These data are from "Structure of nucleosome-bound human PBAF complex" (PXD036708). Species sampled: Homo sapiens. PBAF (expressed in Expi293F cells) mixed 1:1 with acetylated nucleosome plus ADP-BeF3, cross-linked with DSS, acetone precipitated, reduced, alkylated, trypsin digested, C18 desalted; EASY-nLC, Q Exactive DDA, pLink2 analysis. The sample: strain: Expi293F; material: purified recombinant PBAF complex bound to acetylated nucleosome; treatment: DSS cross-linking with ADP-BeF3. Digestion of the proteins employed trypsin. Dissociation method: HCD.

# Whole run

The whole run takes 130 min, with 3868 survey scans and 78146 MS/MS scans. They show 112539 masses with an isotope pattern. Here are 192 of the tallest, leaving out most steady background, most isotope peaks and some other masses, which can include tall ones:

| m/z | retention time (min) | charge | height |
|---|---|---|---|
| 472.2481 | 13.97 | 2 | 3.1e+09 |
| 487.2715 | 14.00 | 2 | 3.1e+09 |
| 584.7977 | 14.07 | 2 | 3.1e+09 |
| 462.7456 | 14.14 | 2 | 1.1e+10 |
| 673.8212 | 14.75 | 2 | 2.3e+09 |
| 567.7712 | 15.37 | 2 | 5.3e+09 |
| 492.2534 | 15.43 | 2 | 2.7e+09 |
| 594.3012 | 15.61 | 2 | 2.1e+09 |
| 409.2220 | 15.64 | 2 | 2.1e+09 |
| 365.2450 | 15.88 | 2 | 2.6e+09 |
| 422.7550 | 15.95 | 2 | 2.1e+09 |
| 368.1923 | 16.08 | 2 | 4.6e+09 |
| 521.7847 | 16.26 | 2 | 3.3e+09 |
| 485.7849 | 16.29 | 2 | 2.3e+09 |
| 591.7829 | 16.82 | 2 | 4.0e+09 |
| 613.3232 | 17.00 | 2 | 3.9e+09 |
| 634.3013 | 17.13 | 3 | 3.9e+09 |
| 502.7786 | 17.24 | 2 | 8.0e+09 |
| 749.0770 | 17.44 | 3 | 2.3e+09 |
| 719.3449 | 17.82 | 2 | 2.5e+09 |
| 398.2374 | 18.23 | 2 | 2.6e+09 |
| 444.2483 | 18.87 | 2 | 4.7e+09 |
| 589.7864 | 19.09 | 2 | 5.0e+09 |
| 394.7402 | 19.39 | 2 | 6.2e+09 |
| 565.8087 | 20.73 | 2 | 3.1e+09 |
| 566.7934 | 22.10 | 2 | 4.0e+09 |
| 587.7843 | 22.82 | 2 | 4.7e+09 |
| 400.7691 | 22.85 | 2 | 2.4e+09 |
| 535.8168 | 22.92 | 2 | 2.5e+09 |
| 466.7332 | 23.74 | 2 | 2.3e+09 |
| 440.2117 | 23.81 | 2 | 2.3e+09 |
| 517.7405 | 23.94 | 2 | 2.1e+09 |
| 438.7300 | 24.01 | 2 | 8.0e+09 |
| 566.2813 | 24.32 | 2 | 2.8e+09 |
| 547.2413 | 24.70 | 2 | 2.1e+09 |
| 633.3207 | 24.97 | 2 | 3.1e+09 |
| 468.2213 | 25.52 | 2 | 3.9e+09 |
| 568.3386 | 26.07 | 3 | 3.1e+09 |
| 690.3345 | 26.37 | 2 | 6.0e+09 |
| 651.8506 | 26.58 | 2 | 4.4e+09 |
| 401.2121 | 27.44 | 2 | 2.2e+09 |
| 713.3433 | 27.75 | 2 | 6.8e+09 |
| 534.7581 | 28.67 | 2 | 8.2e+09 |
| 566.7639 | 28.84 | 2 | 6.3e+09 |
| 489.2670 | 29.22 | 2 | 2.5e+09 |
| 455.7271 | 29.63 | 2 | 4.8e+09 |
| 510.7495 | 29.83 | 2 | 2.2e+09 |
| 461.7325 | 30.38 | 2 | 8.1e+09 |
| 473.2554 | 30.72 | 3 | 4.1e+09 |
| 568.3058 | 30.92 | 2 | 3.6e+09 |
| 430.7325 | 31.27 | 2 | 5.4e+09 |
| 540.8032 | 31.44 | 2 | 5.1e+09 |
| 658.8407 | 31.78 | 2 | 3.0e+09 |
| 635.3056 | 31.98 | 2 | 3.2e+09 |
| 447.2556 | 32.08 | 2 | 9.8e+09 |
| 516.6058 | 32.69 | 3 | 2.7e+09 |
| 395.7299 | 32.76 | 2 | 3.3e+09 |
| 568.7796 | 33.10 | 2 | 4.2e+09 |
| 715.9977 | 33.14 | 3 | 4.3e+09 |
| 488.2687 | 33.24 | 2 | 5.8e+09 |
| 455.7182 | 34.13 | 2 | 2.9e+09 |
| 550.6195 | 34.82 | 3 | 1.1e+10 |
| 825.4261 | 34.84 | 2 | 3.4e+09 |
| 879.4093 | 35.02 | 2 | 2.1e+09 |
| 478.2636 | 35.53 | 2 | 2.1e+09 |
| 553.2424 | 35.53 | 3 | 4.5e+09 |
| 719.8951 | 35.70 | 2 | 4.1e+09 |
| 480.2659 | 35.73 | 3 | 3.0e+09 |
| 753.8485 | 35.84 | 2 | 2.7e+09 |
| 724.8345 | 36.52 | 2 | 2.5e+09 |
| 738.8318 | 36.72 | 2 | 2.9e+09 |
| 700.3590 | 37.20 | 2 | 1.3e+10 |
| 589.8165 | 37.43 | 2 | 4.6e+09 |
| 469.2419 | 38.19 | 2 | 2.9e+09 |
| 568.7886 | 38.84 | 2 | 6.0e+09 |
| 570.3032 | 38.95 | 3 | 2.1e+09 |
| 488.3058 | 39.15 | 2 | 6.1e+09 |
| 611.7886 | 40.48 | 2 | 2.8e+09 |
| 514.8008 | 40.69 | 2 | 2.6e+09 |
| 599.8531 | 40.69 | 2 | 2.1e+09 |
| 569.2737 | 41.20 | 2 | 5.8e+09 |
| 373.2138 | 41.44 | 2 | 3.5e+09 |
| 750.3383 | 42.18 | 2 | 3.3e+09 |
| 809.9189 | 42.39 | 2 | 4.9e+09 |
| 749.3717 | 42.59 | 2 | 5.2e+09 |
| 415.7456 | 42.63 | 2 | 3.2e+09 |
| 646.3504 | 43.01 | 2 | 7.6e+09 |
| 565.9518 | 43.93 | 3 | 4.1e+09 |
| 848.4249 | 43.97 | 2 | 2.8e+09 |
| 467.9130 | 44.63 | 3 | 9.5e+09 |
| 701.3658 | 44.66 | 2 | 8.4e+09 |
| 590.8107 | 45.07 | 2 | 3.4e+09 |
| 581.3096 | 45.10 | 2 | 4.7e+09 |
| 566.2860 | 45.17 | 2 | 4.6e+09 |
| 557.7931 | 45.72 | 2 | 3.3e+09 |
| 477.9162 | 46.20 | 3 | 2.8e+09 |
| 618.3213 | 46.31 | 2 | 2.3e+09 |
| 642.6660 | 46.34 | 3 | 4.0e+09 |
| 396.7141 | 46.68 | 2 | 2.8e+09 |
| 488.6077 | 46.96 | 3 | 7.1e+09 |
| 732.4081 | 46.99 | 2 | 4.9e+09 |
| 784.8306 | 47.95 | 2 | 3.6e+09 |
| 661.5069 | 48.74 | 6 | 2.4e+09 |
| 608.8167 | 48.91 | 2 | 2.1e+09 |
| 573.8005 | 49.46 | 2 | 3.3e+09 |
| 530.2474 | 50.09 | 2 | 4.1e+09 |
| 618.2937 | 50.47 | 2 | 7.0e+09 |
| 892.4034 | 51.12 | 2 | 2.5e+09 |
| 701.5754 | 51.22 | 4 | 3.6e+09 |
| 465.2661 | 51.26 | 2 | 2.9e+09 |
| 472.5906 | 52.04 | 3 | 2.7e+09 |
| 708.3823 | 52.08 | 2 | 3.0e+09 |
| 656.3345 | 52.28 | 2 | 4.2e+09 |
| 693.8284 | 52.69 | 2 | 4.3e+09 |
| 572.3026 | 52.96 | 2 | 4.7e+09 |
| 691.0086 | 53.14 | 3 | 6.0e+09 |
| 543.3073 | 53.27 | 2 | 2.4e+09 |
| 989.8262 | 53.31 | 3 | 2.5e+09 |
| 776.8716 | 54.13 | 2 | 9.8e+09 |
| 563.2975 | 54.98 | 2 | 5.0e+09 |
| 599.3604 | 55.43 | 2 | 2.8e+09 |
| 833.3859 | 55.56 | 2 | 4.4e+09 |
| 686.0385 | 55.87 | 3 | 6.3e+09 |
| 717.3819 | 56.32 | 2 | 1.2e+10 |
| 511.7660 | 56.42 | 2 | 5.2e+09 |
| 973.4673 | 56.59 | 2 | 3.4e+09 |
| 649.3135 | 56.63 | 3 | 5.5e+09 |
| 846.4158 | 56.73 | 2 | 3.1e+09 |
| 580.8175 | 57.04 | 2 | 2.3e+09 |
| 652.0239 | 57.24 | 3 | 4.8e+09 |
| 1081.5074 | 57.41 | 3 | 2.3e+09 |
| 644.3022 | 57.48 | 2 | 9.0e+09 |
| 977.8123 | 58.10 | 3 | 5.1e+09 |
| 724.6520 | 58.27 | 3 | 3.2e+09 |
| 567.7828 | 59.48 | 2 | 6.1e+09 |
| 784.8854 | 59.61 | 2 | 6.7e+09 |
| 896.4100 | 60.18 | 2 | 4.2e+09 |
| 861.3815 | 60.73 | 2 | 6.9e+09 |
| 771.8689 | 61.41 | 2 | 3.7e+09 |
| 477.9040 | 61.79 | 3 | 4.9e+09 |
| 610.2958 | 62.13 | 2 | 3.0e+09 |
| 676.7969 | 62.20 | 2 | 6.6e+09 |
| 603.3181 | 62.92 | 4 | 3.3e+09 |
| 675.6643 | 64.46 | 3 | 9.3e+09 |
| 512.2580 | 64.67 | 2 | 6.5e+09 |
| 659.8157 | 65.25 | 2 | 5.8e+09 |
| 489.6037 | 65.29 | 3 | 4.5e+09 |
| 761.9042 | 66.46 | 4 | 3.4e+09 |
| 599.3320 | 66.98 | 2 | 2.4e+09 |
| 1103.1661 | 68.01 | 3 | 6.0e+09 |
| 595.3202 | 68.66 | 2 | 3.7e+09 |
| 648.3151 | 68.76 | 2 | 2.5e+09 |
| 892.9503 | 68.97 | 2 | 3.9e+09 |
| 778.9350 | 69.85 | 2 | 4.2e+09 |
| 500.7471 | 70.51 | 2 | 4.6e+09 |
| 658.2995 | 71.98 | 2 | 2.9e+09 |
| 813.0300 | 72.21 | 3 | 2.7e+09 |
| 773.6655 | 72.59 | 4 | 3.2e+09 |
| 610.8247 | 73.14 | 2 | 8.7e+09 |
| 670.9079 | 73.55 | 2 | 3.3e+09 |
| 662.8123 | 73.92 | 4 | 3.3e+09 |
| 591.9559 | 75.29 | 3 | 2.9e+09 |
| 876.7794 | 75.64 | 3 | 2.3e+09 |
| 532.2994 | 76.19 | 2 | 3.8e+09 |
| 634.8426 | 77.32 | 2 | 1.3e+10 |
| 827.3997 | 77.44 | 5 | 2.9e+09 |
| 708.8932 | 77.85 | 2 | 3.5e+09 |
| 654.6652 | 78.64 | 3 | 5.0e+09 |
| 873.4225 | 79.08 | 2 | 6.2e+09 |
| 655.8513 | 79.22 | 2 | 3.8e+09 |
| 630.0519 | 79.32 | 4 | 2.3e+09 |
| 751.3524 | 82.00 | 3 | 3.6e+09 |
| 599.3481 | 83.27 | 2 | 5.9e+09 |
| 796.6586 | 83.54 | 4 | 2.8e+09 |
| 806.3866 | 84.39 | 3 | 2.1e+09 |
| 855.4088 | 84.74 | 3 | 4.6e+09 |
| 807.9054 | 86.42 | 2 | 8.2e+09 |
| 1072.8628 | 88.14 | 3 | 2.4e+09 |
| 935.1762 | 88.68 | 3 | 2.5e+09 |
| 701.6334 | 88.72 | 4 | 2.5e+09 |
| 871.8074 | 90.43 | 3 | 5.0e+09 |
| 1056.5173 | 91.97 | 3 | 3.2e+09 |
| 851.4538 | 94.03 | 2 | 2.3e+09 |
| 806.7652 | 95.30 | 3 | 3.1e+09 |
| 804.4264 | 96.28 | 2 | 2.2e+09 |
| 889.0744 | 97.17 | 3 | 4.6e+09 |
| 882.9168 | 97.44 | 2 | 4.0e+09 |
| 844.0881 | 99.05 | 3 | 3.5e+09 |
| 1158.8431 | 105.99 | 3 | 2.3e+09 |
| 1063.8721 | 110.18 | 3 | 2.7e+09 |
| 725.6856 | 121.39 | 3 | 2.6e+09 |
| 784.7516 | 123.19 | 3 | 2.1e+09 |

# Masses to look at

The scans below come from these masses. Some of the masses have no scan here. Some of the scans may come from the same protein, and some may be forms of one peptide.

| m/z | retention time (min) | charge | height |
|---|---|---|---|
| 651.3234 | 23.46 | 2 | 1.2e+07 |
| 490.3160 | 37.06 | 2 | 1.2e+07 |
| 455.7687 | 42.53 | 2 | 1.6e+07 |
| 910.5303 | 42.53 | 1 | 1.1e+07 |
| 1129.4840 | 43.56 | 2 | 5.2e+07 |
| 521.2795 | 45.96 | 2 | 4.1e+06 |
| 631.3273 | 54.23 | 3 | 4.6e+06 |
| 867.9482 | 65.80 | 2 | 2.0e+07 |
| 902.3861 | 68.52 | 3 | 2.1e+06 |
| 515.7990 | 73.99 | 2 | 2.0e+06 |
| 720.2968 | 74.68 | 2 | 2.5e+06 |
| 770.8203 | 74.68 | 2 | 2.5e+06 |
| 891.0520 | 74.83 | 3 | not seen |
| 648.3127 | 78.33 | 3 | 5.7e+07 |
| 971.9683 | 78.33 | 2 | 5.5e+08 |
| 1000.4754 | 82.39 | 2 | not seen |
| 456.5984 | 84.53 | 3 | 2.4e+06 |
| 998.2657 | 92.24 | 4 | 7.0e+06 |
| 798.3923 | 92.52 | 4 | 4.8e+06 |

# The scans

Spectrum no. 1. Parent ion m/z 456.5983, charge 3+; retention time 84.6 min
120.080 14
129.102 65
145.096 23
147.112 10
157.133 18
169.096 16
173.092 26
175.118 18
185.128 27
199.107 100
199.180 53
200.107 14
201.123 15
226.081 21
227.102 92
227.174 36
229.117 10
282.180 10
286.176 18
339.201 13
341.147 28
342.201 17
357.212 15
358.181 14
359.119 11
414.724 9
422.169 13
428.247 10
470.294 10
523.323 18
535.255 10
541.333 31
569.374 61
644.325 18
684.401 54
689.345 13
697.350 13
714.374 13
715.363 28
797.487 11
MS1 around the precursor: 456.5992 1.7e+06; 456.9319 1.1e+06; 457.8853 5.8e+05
Peptide: TALALAIAQELGS[Dehydrated]K (prob. 50%); TALALAIAQE[Dehydrated]LGSK (prob. 25%)
From: RuvB-like 1 (RUVBL1, Q9Y265), if the peptide is right
Peak identities (best match):
120.080 14 ?
129.102 65 y1-H2O
145.096 23 a2
147.112 10 y1
157.133 18 ?
169.096 16 ?
173.092 26 b2
175.118 18 ?
185.128 27 ?
199.107 100 y2-NH3
199.180 53 ?
200.107 14 ?
201.123 15 ?
226.081 21 ?
227.102 92 ?
227.174 36 ?
229.117 10 ?
282.180 10 ?
286.176 18 b3
339.201 13 b4-H2O
341.147 28 ?
342.201 17 ?
357.212 15 b4
358.181 14 ?
359.119 11 ?
414.724 9 ?
422.169 13 ?
428.247 10 ?
470.294 10 b5
523.323 18 b6-H2O
535.255 10 ?
541.333 31 b6
569.374 61 ?
644.325 18 ?
684.401 54 parent^2
689.345 13 ?
697.350 13 y7-NH3
714.374 13 y7
715.363 28 ?
797.487 11 ?

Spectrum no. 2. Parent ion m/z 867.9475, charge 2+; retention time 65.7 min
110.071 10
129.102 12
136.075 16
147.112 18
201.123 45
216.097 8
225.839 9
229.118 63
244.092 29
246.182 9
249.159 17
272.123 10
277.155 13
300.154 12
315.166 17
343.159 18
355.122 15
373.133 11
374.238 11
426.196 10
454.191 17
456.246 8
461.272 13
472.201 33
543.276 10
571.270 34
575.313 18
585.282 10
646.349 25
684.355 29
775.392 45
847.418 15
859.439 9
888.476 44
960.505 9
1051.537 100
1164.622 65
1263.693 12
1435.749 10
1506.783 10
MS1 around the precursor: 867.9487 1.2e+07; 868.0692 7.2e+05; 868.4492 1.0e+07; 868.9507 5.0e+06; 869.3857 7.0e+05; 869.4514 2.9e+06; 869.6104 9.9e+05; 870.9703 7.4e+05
Peptide: VEAGDVIYIEANSGAVK (prob. 99%)
From: RuvB-like 1 (RUVBL1, Q9Y265)
Peak identities:
110.071 10 ?
129.102 12 y1-H2O
136.075 16 Y immonium
147.112 18 y1
201.123 45 a2
216.097 8 int. SGA
225.839 9 ?
229.118 63 b2
244.092 29 int. AGD
246.182 9 y2
249.159 17 int. IY-CO
272.123 10 int. GDV
277.155 13 int. IY
300.154 12 b3
315.166 17 int. SGAV
343.159 18 int. AGDV
355.122 15 ?
373.133 11 int. EAGD
374.238 11 y4
426.196 10 ?
454.191 17 b5-H2O
456.246 8 ?
461.272 13 y5
472.201 33 b5
543.276 10 a6
571.270 34 b6
575.313 18 y6
585.282 10 ?
646.349 25 y7
684.355 29 b7
775.392 45 y8
847.418 15 b8
859.439 9 parent-NH3^2
888.476 44 y9
960.505 9 b9
1051.537 100 y10
1164.622 65 y11
1263.693 12 y12
1435.749 10 y14
1506.783 10 y15

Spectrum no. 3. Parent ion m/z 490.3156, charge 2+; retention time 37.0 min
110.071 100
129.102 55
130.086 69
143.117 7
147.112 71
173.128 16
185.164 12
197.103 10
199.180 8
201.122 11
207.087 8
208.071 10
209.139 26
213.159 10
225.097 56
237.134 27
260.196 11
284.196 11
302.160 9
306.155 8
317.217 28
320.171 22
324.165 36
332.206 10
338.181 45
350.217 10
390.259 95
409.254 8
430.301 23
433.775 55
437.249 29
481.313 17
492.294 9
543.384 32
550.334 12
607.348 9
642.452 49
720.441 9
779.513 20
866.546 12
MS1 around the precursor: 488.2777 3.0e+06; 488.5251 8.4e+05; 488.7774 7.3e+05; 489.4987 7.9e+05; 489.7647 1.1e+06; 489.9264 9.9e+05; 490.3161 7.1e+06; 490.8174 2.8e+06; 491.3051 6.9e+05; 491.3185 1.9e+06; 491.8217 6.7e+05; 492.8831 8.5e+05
Peptide: ISHVIIGLK (prob. 99%)
From: RuvB-like 1 (RUVBL1, Q9Y265)
Peak identities:
110.071 100 H immonium
129.102 55 y1-H2O
130.086 69 y1-NH3
143.117 7 ?
147.112 71 y1
173.128 16 a2
185.164 12 int. VI-CO
197.103 10 int. SH-CO
199.180 8 ?
201.122 11 b2
207.087 8 int. SH-H2O
208.071 10 ?
209.139 26 int. HV-CO
213.159 10 int. VI
225.097 56 int. SH
237.134 27 int. HV
260.196 11 y2
284.196 11 int. IIG
302.160 9 ?
306.155 8 int. SHV-H2O
317.217 28 y3
320.171 22 b3-H2O
324.165 36 int. SHV
332.206 10 ?
338.181 45 b3
350.217 10 int. HVI
390.259 95 y7^2
409.254 8 a4
430.301 23 y4
433.775 55 y8^2
437.249 29 b4
481.313 17 parent-H2O^2
492.294 9 ?
543.384 32 y5
550.334 12 b5
607.348 9 ?
642.452 49 y6
720.441 9 b7
779.513 20 y7
866.546 12 y8

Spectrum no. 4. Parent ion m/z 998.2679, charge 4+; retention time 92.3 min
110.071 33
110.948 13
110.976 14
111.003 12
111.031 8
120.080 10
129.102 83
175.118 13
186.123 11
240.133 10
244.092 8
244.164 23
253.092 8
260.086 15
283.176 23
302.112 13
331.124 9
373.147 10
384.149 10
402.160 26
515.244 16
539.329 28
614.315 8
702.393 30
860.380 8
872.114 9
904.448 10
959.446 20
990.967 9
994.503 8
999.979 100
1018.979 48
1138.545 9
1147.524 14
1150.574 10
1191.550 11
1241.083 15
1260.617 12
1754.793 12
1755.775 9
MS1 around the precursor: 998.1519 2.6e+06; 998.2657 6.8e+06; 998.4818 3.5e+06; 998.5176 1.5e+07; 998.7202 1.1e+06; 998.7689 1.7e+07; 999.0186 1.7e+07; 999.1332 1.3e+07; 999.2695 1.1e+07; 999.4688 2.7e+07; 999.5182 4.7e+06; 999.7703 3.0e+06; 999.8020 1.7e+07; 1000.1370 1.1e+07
Peptide: KEIIQDVTLHDLDVANARPQGGQDILSMMGQLMKPK (prob. 60%)
From: RuvB-like 1 (RUVBL1, Q9Y265), if the peptide is right
Peak identities:
110.071 33 H immonium
110.948 13 ?
110.976 14 ?
111.003 12 ?
111.031 8 ?
120.080 10 ?
129.102 83 y1-H2O
175.118 13 ?
186.123 11 ?
240.133 10 b2-H2O
244.092 8 ?
244.164 23 y2
253.092 8 ?
260.086 15 ?
283.176 23 ?
302.112 13 ?
331.124 9 ?
373.147 10 ?
384.149 10 ?
402.160 26 ?
515.244 16 ?
539.329 28 ?
614.315 8 ?
702.393 30 ?
860.380 8 ?
872.114 9 b24^3
904.448 10 ?
959.446 20 ?
990.967 9 ?
994.503 8 ?
999.979 100 ?
1018.979 48 ?
1138.545 9 ?
1147.524 14 ?
1150.574 10 y10
1191.550 11 ?
1241.083 15 ?
1260.617 12 ?
1754.793 12 ?
1755.775 9 ?

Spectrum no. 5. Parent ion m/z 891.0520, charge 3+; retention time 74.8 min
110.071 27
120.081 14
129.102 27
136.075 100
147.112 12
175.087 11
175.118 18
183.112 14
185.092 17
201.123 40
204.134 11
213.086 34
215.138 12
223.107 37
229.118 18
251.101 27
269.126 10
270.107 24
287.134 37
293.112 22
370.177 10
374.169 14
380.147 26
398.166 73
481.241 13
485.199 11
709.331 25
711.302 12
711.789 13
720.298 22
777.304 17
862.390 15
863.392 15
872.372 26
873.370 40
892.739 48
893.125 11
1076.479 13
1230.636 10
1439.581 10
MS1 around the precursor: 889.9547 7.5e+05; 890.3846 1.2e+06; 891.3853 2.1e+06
Peptide: EVYE[Dehydrated]GEVTELTPC[Carbamidomethyl]ETENPMGGYGK (prob. 20%); EVYEGEVT[Dehydrated]ELTPC[Carbamidomethyl]ETENPMGGYGK (prob. 5%)
From: RuvB-like 1 (RUVBL1, Q9Y265), if the peptide is right
Peak identities (best match):
110.071 27 ?
120.081 14 ?
129.102 27 y1-H2O
136.075 100 Y immonium
147.112 12 y1
175.087 11 ?
175.118 18 ?
183.112 14 ?
185.092 17 ?
201.123 40 a2
204.134 11 y2
213.086 34 ?
215.138 12 ?
223.107 37 ?
229.118 18 b2
251.101 27 ?
269.126 10 ?
270.107 24 ?
287.134 37 ?
293.112 22 ?
370.177 10 ?
374.169 14 b3-H2O
380.147 26 ?
398.166 73 ?
481.241 13 y5
485.199 11 b4-H2O
709.331 25 y7
711.302 12 ?
711.789 13 y13-NH3^2
720.298 22 y13^2
777.304 17 ?
862.390 15 ?
863.392 15 ?
872.372 26 ?
873.370 40 ?
892.739 48 ?
893.125 11 ?
1076.479 13 ?
1230.636 10 ?
1439.581 10 y13

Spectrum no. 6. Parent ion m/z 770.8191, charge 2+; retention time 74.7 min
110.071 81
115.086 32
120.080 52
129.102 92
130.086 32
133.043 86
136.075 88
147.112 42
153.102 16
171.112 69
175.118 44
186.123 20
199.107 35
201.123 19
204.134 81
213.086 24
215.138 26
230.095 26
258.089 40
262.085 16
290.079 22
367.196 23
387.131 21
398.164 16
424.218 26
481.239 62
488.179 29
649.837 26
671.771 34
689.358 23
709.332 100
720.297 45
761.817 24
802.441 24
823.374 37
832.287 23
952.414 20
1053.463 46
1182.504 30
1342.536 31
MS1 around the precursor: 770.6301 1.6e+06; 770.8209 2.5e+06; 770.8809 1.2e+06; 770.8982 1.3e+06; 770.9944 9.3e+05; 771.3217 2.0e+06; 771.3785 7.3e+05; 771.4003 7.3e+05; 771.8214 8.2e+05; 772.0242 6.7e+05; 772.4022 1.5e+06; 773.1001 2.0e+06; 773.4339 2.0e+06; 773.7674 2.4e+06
Peptide: TPC[Carbamidomethyl]ETENPMGGYGK (prob. 99%)
From: RuvB-like 1 (RUVBL1, Q9Y265)
Peak identities:
110.071 81 ?
115.086 32 ?
120.080 52 ?
129.102 92 y1-H2O
130.086 32 y1-NH3
133.043 86 C(cam) immonium
136.075 88 Y immonium
147.112 42 y1
153.102 16 ?
171.112 69 a2
175.118 44 ?
186.123 20 y2-H2O
199.107 35 b2
201.123 19 ?
204.134 81 y2
213.086 24 ?
215.138 26 ?
230.095 26 int. PC[Carbamidomethyl]-CO
258.089 40 int. PC[Carbamidomethyl]
262.085 16 int. C[Carbamidomethyl]E-CO
290.079 22 int. C[Carbamidomethyl]E
367.196 23 y3
387.131 21 int. PC[Carbamidomethyl]E
398.164 16 ?
424.218 26 y4
481.239 62 y5
488.179 29 b4
649.837 26 ?
671.771 34 y12^2
689.358 23 ?
709.332 100 y7
720.297 45 y13^2
761.817 24 parent-H2O^2
802.441 24 ?
823.374 37 y8
832.287 23 ?
952.414 20 y9
1053.463 46 y10
1182.504 30 y11
1342.536 31 y12

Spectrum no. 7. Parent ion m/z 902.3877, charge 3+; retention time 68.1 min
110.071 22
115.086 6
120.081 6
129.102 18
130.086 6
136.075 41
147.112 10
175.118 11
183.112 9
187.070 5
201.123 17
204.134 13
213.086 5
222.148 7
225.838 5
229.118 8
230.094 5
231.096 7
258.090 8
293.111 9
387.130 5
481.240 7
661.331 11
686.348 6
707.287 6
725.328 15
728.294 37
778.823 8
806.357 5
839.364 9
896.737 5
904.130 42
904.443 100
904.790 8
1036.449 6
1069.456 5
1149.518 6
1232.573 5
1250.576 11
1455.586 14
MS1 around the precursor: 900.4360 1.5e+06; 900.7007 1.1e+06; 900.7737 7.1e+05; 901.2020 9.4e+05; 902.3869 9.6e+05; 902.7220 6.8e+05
Against scan 6, the neutral mass is about 1164.52 Da heavier. The peaks in common include scan 6's y1, y2 and y5.
Peptide: EVYEGEVTELTPC[Carbamidomethyl]ETENPM[Oxidation]GGYGK (prob. 99%)
From: RuvB-like 1 (RUVBL1, Q9Y265)
Peak identities:
110.071 22 ?
115.086 6 ?
120.081 6 ?
129.102 18 y1-H2O
130.086 6 y1-NH3
136.075 41 Y immonium
147.112 10 y1
175.118 11 ?
183.112 9 ?
187.070 5 int. EG
201.123 17 a2
204.134 13 y2
213.086 5 int. TE-H2O
222.148 7 ?
225.838 5 ?
229.118 8 b2
230.094 5 int. PC[Carbamidomethyl]-CO
231.096 7 int. TE
258.090 8 int. PC[Carbamidomethyl]
293.111 9 int. YE
387.130 5 int. PC[Carbamidomethyl]E
481.240 7 y5
661.331 11 y7-CH4SO
686.348 6 ?
707.287 6 b6
725.328 15 y7
728.294 37 y13^2
778.823 8 y14^2
806.357 5 b7
839.364 9 y8
896.737 5 ?
904.130 42 ?
904.443 100 ?
904.790 8 ?
1036.449 6 b9
1069.456 5 y10
1149.518 6 ?
1232.573 5 b11-H2O
1250.576 11 b11
1455.586 14 y13

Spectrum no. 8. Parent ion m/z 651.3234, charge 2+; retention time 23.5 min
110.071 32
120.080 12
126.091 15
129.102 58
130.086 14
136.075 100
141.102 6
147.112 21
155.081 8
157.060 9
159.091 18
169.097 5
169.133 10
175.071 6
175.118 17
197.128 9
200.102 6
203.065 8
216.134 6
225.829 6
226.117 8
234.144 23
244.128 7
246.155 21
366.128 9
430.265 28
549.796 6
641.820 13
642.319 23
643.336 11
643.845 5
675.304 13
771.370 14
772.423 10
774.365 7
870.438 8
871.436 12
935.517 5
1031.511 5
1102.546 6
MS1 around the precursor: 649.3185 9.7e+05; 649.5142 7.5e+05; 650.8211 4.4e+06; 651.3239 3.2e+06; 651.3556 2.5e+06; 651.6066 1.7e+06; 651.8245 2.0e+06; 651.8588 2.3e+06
Peptide: QAASGLVGQEN[Deamidated]AR (prob. 90%); QAASGLVGQ[Deamidated]ENAR (prob. 5%)
From: RuvB-like 1 (RUVBL1, Q9Y265)
Peak identities (best match):
110.071 32 ?
120.080 12 ?
126.091 15 ?
129.102 58 ?
130.086 14 ?
136.075 100 ?
141.102 6 ?
147.112 21 ?
155.081 8 ?
157.060 9 ?
159.091 18 ?
169.097 5 ?
169.133 10 ?
175.071 6 ?
175.118 17 y1
197.128 9 ?
200.102 6 b2
203.065 8 ?
216.134 6 ?
225.829 6 ?
226.117 8 ?
234.144 23 ?
244.128 7 ?
246.155 21 y2
366.128 9 ?
430.265 28 ?
549.796 6 ?
641.820 13 ?
642.319 23 parent-H2O^2
643.336 11 ?
643.845 5 ?
675.304 13 y6
771.370 14 ?
772.423 10 ?
774.365 7 y7
870.438 8 ?
871.436 12 ?
935.517 5 ?
1031.511 5 y10
1102.546 6 y11

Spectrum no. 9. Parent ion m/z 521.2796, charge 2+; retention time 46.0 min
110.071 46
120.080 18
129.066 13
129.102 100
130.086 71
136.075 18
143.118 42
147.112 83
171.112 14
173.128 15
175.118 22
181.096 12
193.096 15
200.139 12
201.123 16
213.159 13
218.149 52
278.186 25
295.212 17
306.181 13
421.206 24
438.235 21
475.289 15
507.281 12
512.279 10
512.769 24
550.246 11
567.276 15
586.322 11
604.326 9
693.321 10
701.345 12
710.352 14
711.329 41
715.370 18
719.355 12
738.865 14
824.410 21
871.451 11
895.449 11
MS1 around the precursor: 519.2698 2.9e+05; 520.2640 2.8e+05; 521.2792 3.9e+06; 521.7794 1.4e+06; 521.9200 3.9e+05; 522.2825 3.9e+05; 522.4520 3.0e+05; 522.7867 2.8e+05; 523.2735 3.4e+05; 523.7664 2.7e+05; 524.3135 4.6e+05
Peptide: GLGLD[Dehydrated]ESGLAK (prob. 50%)
From: RuvB-like 1 (RUVBL1, Q9Y265), if the peptide is right
Peak identities:
110.071 46 ?
120.080 18 ?
129.066 13 ?
129.102 100 y1-H2O
130.086 71 y1-NH3
136.075 18 ?
143.118 42 a2
147.112 83 y1
171.112 14 b2
173.128 15 ?
175.118 22 ?
181.096 12 ?
193.096 15 ?
200.139 12 a3
201.123 16 y2-NH3
213.159 13 ?
218.149 52 y2
278.186 25 ?
295.212 17 ?
306.181 13 ?
421.206 24 ?
438.235 21 b5
475.289 15 y5
507.281 12 ?
512.279 10 parent-H2O^2
512.769 24 parent-NH3^2
550.246 11 ?
567.276 15 b6
586.322 11 y6-H2O
604.326 9 y6
693.321 10 b8-H2O
701.345 12 y7
710.352 14 ?
711.329 41 b8
715.370 18 ?
719.355 12 ?
738.865 14 ?
824.410 21 b9
871.451 11 y9
895.449 11 b10

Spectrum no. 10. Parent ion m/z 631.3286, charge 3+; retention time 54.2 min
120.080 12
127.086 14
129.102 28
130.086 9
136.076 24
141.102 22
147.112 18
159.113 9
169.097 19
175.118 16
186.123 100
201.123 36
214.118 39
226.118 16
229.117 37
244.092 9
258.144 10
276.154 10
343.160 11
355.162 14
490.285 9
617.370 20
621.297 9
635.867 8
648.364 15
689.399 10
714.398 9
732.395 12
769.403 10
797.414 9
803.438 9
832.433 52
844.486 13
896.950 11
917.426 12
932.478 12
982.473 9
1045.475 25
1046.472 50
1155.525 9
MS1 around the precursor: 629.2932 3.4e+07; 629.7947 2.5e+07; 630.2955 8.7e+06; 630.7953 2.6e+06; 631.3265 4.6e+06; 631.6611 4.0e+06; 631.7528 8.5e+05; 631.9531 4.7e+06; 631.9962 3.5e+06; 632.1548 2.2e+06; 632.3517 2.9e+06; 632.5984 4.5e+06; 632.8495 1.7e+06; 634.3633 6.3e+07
Against scan 2, this peptide measures about 157.08 Da heavier. Recurring here: that scan's b2. Shifted by that mass: that scan's y6 to 732.395 (y7 here), y7 to 803.438 (y8 here), y8 to 932.478 (y9 here).
Peptide: VEAGDVIYIEAN[Deamidated]SGAVKR (prob. 90%)
From: RuvB-like 1 (RUVBL1, Q9Y265)
Peak identities:
120.080 12 ?
127.086 14 ?
129.102 28 ?
130.086 9 ?
136.076 24 Y immonium
141.102 22 ?
147.112 18 ?
159.113 9 ?
169.097 19 ?
175.118 16 y1
186.123 100 ?
201.123 36 a2
214.118 39 ?
226.118 16 ?
229.117 37 b2
244.092 9 int. AGD
258.144 10 ?
276.154 10 ?
343.160 11 int. AGDV
355.162 14 ?
490.285 9 ?
617.370 20 y6
621.297 9 ?
635.867 8 ?
648.364 15 ?
689.399 10 ?
714.398 9 ?
732.395 12 y7
769.403 10 ?
797.414 9 ?
803.438 9 y8
832.433 52 y16^2
844.486 13 ?
896.950 11 y17^2
917.426 12 ?
932.478 12 y9
982.473 9 ?
1045.475 25 ?
1046.472 50 ?
1155.525 9 ?

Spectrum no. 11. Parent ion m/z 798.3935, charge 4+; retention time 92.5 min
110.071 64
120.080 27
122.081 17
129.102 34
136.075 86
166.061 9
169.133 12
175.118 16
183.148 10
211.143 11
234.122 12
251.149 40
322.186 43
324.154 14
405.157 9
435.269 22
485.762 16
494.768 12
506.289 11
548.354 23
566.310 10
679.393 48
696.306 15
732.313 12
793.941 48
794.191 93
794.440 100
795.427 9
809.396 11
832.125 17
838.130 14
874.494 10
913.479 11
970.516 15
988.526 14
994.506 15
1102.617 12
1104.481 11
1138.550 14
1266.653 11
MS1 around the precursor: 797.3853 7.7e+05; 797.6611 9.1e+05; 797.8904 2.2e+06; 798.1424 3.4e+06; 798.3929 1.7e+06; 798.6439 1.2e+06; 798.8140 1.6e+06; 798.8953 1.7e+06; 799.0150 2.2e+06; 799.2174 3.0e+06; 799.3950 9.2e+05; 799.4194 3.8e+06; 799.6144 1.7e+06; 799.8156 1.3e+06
Peptide: VPFC[Carbamidomethyl]PMVGSEVYSTEIKKTEVLMENFR (prob. 90%)
From: RuvB-like 1 (RUVBL1, Q9Y265)
Peak identities:
110.071 64 ?
120.080 27 F immonium
122.081 17 ?
129.102 34 ?
136.075 86 Y immonium
166.061 9 ?
169.133 12 a2
175.118 16 y1
183.148 10 ?
211.143 11 ?
234.122 12 ?
251.149 40 ?
322.186 43 y2
324.154 14 ?
405.157 9 int. PFC[Carbamidomethyl]
435.269 22 ?
485.762 16 ?
494.768 12 ?
506.289 11 ?
548.354 23 ?
566.310 10 ?
679.393 48 ?
696.306 15 y5
732.313 12 b6
793.941 48 ?
794.191 93 ?
794.440 100 ?
795.427 9 ?
809.396 11 y6
832.125 17 ?
838.130 14 ?
874.494 10 ?
913.479 11 ?
970.516 15 ?
988.526 14 ?
994.506 15 y16^2
1102.617 12 ?
1104.481 11 b10
1138.550 14 y9
1266.653 11 y10

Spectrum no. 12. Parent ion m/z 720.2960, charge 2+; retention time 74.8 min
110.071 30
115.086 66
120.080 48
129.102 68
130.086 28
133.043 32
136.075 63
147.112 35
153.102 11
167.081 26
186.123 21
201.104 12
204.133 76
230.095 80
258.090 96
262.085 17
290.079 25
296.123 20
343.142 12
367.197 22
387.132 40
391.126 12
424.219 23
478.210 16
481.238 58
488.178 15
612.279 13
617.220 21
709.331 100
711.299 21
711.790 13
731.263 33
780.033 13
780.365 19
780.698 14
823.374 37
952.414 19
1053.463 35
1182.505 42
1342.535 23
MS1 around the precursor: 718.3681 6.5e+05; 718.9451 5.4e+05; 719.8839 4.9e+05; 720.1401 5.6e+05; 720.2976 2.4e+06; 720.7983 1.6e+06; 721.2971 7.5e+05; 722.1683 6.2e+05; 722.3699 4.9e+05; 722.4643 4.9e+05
Against scan 6, this peptide measures about 101.05 Da lighter. The two peak together, so the shorter may have broken off the longer in the ion source. The peaks in common include scan 6's y4, y5, y7, y8, y9, y10, y11 and y12. Shifted by that mass: scan 6's b4 to 387.132 (b3 here).
Peptide: PC[Carbamidomethyl]ETENPMGGYGK (prob. 99%)
From: RuvB-like 1 (RUVBL1, Q9Y265)
Peak identities:
110.071 30 ?
115.086 66 ?
120.080 48 ?
129.102 68 y1-H2O
130.086 28 y1-NH3
133.043 32 C(cam) immonium
136.075 63 Y immonium
147.112 35 y1
153.102 11 ?
167.081 26 ?
186.123 21 y2-H2O
201.104 12 ?
204.133 76 y2
230.095 80 a2
258.090 96 b2
262.085 17 int. C[Carbamidomethyl]E-CO
290.079 25 int. C[Carbamidomethyl]E
296.123 20 ?
343.142 12 int. NPM
367.197 22 y3
387.132 40 b3
391.126 12 int. C[Carbamidomethyl]ET
424.219 23 y4
478.210 16 ?
481.238 58 y5
488.178 15 b4
612.279 13 y6
617.220 21 b5
709.331 100 y7
711.299 21 parent-H2O^2
711.790 13 parent-NH3^2
731.263 33 b6
780.033 13 ?
780.365 19 ?
780.698 14 ?
823.374 37 y8
952.414 19 y9
1053.463 35 y10
1182.505 42 y11
1342.535 23 y12

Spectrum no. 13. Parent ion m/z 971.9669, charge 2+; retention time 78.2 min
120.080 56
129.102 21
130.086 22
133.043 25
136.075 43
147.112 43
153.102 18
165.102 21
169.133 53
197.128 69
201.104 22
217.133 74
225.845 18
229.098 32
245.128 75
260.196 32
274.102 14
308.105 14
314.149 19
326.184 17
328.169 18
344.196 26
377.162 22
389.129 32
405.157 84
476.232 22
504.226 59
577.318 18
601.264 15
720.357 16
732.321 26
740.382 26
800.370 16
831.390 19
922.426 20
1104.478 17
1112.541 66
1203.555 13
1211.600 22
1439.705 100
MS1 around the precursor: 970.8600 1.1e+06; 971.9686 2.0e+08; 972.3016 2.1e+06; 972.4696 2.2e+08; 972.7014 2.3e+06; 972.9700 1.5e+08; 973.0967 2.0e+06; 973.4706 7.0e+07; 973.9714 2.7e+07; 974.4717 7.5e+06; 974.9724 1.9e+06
Peptide: VPFC[Carbamidomethyl]PMVGSEVYSTEIK (prob. 99%)
From: RuvB-like 1 (RUVBL1, Q9Y265)
Peak identities:
120.080 56 F immonium
129.102 21 y1-H2O
130.086 22 y1-NH3
133.043 25 C(cam) immonium
136.075 43 Y immonium
147.112 43 y1
153.102 18 ?
165.102 21 ?
169.133 53 a2
197.128 69 b2
201.104 22 int. PM-CO
217.133 74 int. PF-CO
225.845 18 ?
229.098 32 int. PM
245.128 75 int. PF
260.196 32 y2
274.102 14 int. GSE
308.105 14 int. FC[Carbamidomethyl]
314.149 19 ?
326.184 17 b3-H2O
328.169 18 int. PMV
344.196 26 b3
377.162 22 ?
389.129 32 int. C[Carbamidomethyl]PM
405.157 84 int. PFC[Carbamidomethyl]
476.232 22 y8-NH3^2
504.226 59 b4
577.318 18 y5
601.264 15 int. PMVGSE
720.357 16 y13^2
732.321 26 b6
740.382 26 y6
800.370 16 y14^2
831.390 19 b7
922.426 20 y16^2
1104.478 17 b10
1112.541 66 y10
1203.555 13 b11
1211.600 22 y11
1439.705 100 y13

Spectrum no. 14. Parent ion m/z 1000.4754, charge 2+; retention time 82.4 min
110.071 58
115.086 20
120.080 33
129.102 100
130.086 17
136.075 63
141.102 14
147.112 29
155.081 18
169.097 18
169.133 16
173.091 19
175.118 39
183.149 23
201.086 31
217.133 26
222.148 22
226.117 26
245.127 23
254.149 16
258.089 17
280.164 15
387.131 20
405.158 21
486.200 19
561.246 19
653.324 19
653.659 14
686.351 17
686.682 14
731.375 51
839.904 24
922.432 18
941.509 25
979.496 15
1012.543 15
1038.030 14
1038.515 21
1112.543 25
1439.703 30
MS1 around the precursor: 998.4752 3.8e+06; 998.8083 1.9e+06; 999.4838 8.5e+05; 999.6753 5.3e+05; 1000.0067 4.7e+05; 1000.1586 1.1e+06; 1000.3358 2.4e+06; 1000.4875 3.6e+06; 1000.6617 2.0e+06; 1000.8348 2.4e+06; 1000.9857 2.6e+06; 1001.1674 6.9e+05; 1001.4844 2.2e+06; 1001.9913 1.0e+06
Peptide: [Carbamidomethyl]-VPFC[Carbamidomethyl]PMVGSEVYSTEIK (prob. 40%)
From: RuvB-like 1 (RUVBL1, Q9Y265), if the peptide is right
Peak identities:
110.071 58 ?
115.086 20 ?
120.080 33 F immonium
129.102 100 a1
130.086 17 y1-NH3
136.075 63 Y immonium
141.102 14 ?
147.112 29 y1
155.081 18 ?
169.097 18 ?
169.133 16 ?
173.091 19 ?
175.118 39 ?
183.149 23 ?
201.086 31 ?
217.133 26 ?
222.148 22 ?
226.117 26 ?
245.127 23 ?
254.149 16 b2
258.089 17 ?
280.164 15 ?
387.131 20 ?
405.158 21 int. PFC[Carbamidomethyl]
486.200 19 ?
561.246 19 b4
653.324 19 ?
653.659 14 ?
686.351 17 ?
686.682 14 ?
731.375 51 ?
839.904 24 ?
922.432 18 y16^2
941.509 25 ?
979.496 15 ?
1012.543 15 ?
1038.030 14 ?
1038.515 21 ?
1112.543 25 y10
1439.703 30 y13

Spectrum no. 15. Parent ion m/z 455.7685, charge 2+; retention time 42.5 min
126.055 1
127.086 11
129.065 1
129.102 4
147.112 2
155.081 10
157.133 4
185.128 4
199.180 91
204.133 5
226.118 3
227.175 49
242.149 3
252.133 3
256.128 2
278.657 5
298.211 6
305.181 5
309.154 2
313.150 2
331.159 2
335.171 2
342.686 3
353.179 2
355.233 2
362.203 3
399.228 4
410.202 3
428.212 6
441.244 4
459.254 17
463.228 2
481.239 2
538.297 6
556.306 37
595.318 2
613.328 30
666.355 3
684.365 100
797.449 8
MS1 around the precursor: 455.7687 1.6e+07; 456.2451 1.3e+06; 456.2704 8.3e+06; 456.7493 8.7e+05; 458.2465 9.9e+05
Peptide: LLAGPPGTGK (prob. 99%)
From: RuvB-like 1 (RUVBL1, Q9Y265) (or a close relative)
Peak identities:
126.055 1 ?
127.086 11 int. GP-CO
129.065 1 int. AG
129.102 4 y1-H2O
147.112 2 y1
155.081 10 int. GP
157.133 4 int. LA-CO
185.128 4 int. LA
199.180 91 a2
204.133 5 y2
226.118 3 int. AGP
227.175 49 b2
242.149 3 int. LAG
252.133 3 int. GPP
256.128 2 int. PGT
278.657 5 y6^2
298.211 6 b3
305.181 5 y3
309.154 2 int. GPPG
313.150 2 int. PGTG
331.159 2 ?
335.171 2 ?
342.686 3 y8^2
353.179 2 int. PPGT
355.233 2 b4
362.203 3 y4
399.228 4 y9^2
410.202 3 int. PPGTG
428.212 6 ?
441.244 4 y5-H2O
459.254 17 y5
463.228 2 ?
481.239 2 ?
538.297 6 y6-H2O
556.306 37 y6
595.318 2 y7-H2O
613.328 30 y7
666.355 3 y8-H2O
684.365 100 y8
797.449 8 y9

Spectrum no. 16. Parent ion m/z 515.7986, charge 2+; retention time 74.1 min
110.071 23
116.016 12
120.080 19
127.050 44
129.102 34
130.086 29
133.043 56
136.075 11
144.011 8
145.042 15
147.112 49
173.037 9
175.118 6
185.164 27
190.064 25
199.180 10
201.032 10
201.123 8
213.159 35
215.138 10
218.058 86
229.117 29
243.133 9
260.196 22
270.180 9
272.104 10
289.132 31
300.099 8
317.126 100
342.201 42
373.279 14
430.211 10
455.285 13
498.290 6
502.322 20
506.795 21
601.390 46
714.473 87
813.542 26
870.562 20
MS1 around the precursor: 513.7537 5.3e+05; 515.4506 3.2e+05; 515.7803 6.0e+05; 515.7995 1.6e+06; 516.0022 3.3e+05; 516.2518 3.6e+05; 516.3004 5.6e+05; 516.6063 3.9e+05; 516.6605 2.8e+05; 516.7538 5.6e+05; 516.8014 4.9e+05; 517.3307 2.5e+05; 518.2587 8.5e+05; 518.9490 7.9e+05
Peptide: C[Carbamidomethyl]GVIVELIK (prob. 99%)
From: RuvB-like 1 (RUVBL1, Q9Y265)
Peak identities:
110.071 23 ?
116.016 12 ?
120.080 19 ?
127.050 44 ?
129.102 34 y1-H2O
130.086 29 y1-NH3
133.043 56 a1
136.075 11 ?
144.011 8 ?
145.042 15 ?
147.112 49 y1
173.037 9 ?
175.118 6 ?
185.164 27 int. VI-CO
190.064 25 a2
199.180 10 ?
201.032 10 ?
201.123 8 int. VE-CO
213.159 35 int. VI
215.138 10 int. EL-CO
218.058 86 b2
229.117 29 int. VE
243.133 9 int. EL
260.196 22 y2
270.180 9 int. GVI
272.104 10 ?
289.132 31 a3
300.099 8 ?
317.126 100 b3
342.201 42 int. IVE
373.279 14 y3
430.211 10 b4
455.285 13 int. IVEL
498.290 6 ?
502.322 20 y4
506.795 21 parent-H2O^2
601.390 46 y5
714.473 87 y6
813.542 26 y7
870.562 20 y8

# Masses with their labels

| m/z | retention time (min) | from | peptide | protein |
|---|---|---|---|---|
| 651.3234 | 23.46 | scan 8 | QAASGLVGQEN[Deamidated]AR (site uncertain) | RUVBL1 |
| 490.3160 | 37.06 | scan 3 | ISHVIIGLK | RUVBL1 |
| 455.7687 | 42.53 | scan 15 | LLAGPPGTGK | RUVBL1 (or a close relative) |
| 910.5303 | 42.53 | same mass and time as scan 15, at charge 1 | LLAGPPGTGK | RUVBL1 (or a close relative) |
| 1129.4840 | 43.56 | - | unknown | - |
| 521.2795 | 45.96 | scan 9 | GLGLD[Dehydrated]ESGLAK (only a guess) | RUVBL1, if the peptide is right |
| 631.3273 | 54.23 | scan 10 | VEAGDVIYIEAN[Deamidated]SGAVKR | RUVBL1 |
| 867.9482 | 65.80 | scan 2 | VEAGDVIYIEANSGAVK | RUVBL1 |
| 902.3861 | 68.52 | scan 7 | EVYEGEVTELTPC[Carbamidomethyl]ETENPM[Oxidation]GGYGK | RUVBL1 |
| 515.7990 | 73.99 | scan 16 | C[Carbamidomethyl]GVIVELIK | RUVBL1 |
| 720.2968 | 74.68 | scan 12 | PC[Carbamidomethyl]ETENPMGGYGK | RUVBL1 |
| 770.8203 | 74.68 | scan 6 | TPC[Carbamidomethyl]ETENPMGGYGK | RUVBL1 |
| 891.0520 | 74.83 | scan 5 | EVYE[Dehydrated]GEVTELTPC[Carbamidomethyl]ETENPMGGYGK (only a guess) | RUVBL1, if the peptide is right |
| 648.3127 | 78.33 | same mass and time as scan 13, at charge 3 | VPFC[Carbamidomethyl]PMVGSEVYSTEIK | RUVBL1 |
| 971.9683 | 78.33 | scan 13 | VPFC[Carbamidomethyl]PMVGSEVYSTEIK | RUVBL1 |
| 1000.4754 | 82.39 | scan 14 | [Carbamidomethyl]-VPFC[Carbamidomethyl]PMVGSEVYSTEIK (only a guess) | RUVBL1, if the peptide is right |
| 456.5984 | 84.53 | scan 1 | TALALAIAQELGS[Dehydrated]K (only a guess) | RUVBL1, if the peptide is right |
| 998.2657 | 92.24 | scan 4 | KEIIQDVTLHDLDVANARPQGGQDILSMMGQLMKPK (uncertain) | RUVBL1, if the peptide is right |
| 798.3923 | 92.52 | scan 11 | VPFC[Carbamidomethyl]PMVGSEVYSTEIKKTEVLMENFR | RUVBL1 |

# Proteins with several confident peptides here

- Scans 2, 3, 6, 7, 8, 10, 11, 12, 13, 15 and 16: 11 peptides of RuvB-like 1 (RUVBL1, Q9Y265). These scans cover residues 34-46, 49-57, 67-76, 91-117, 129-152, 154-162 and 185-202 of its 456 residues. 1 of the peptides could also come from a close relative. Scans 1, 4, 5, 9 and 14 may belong here too.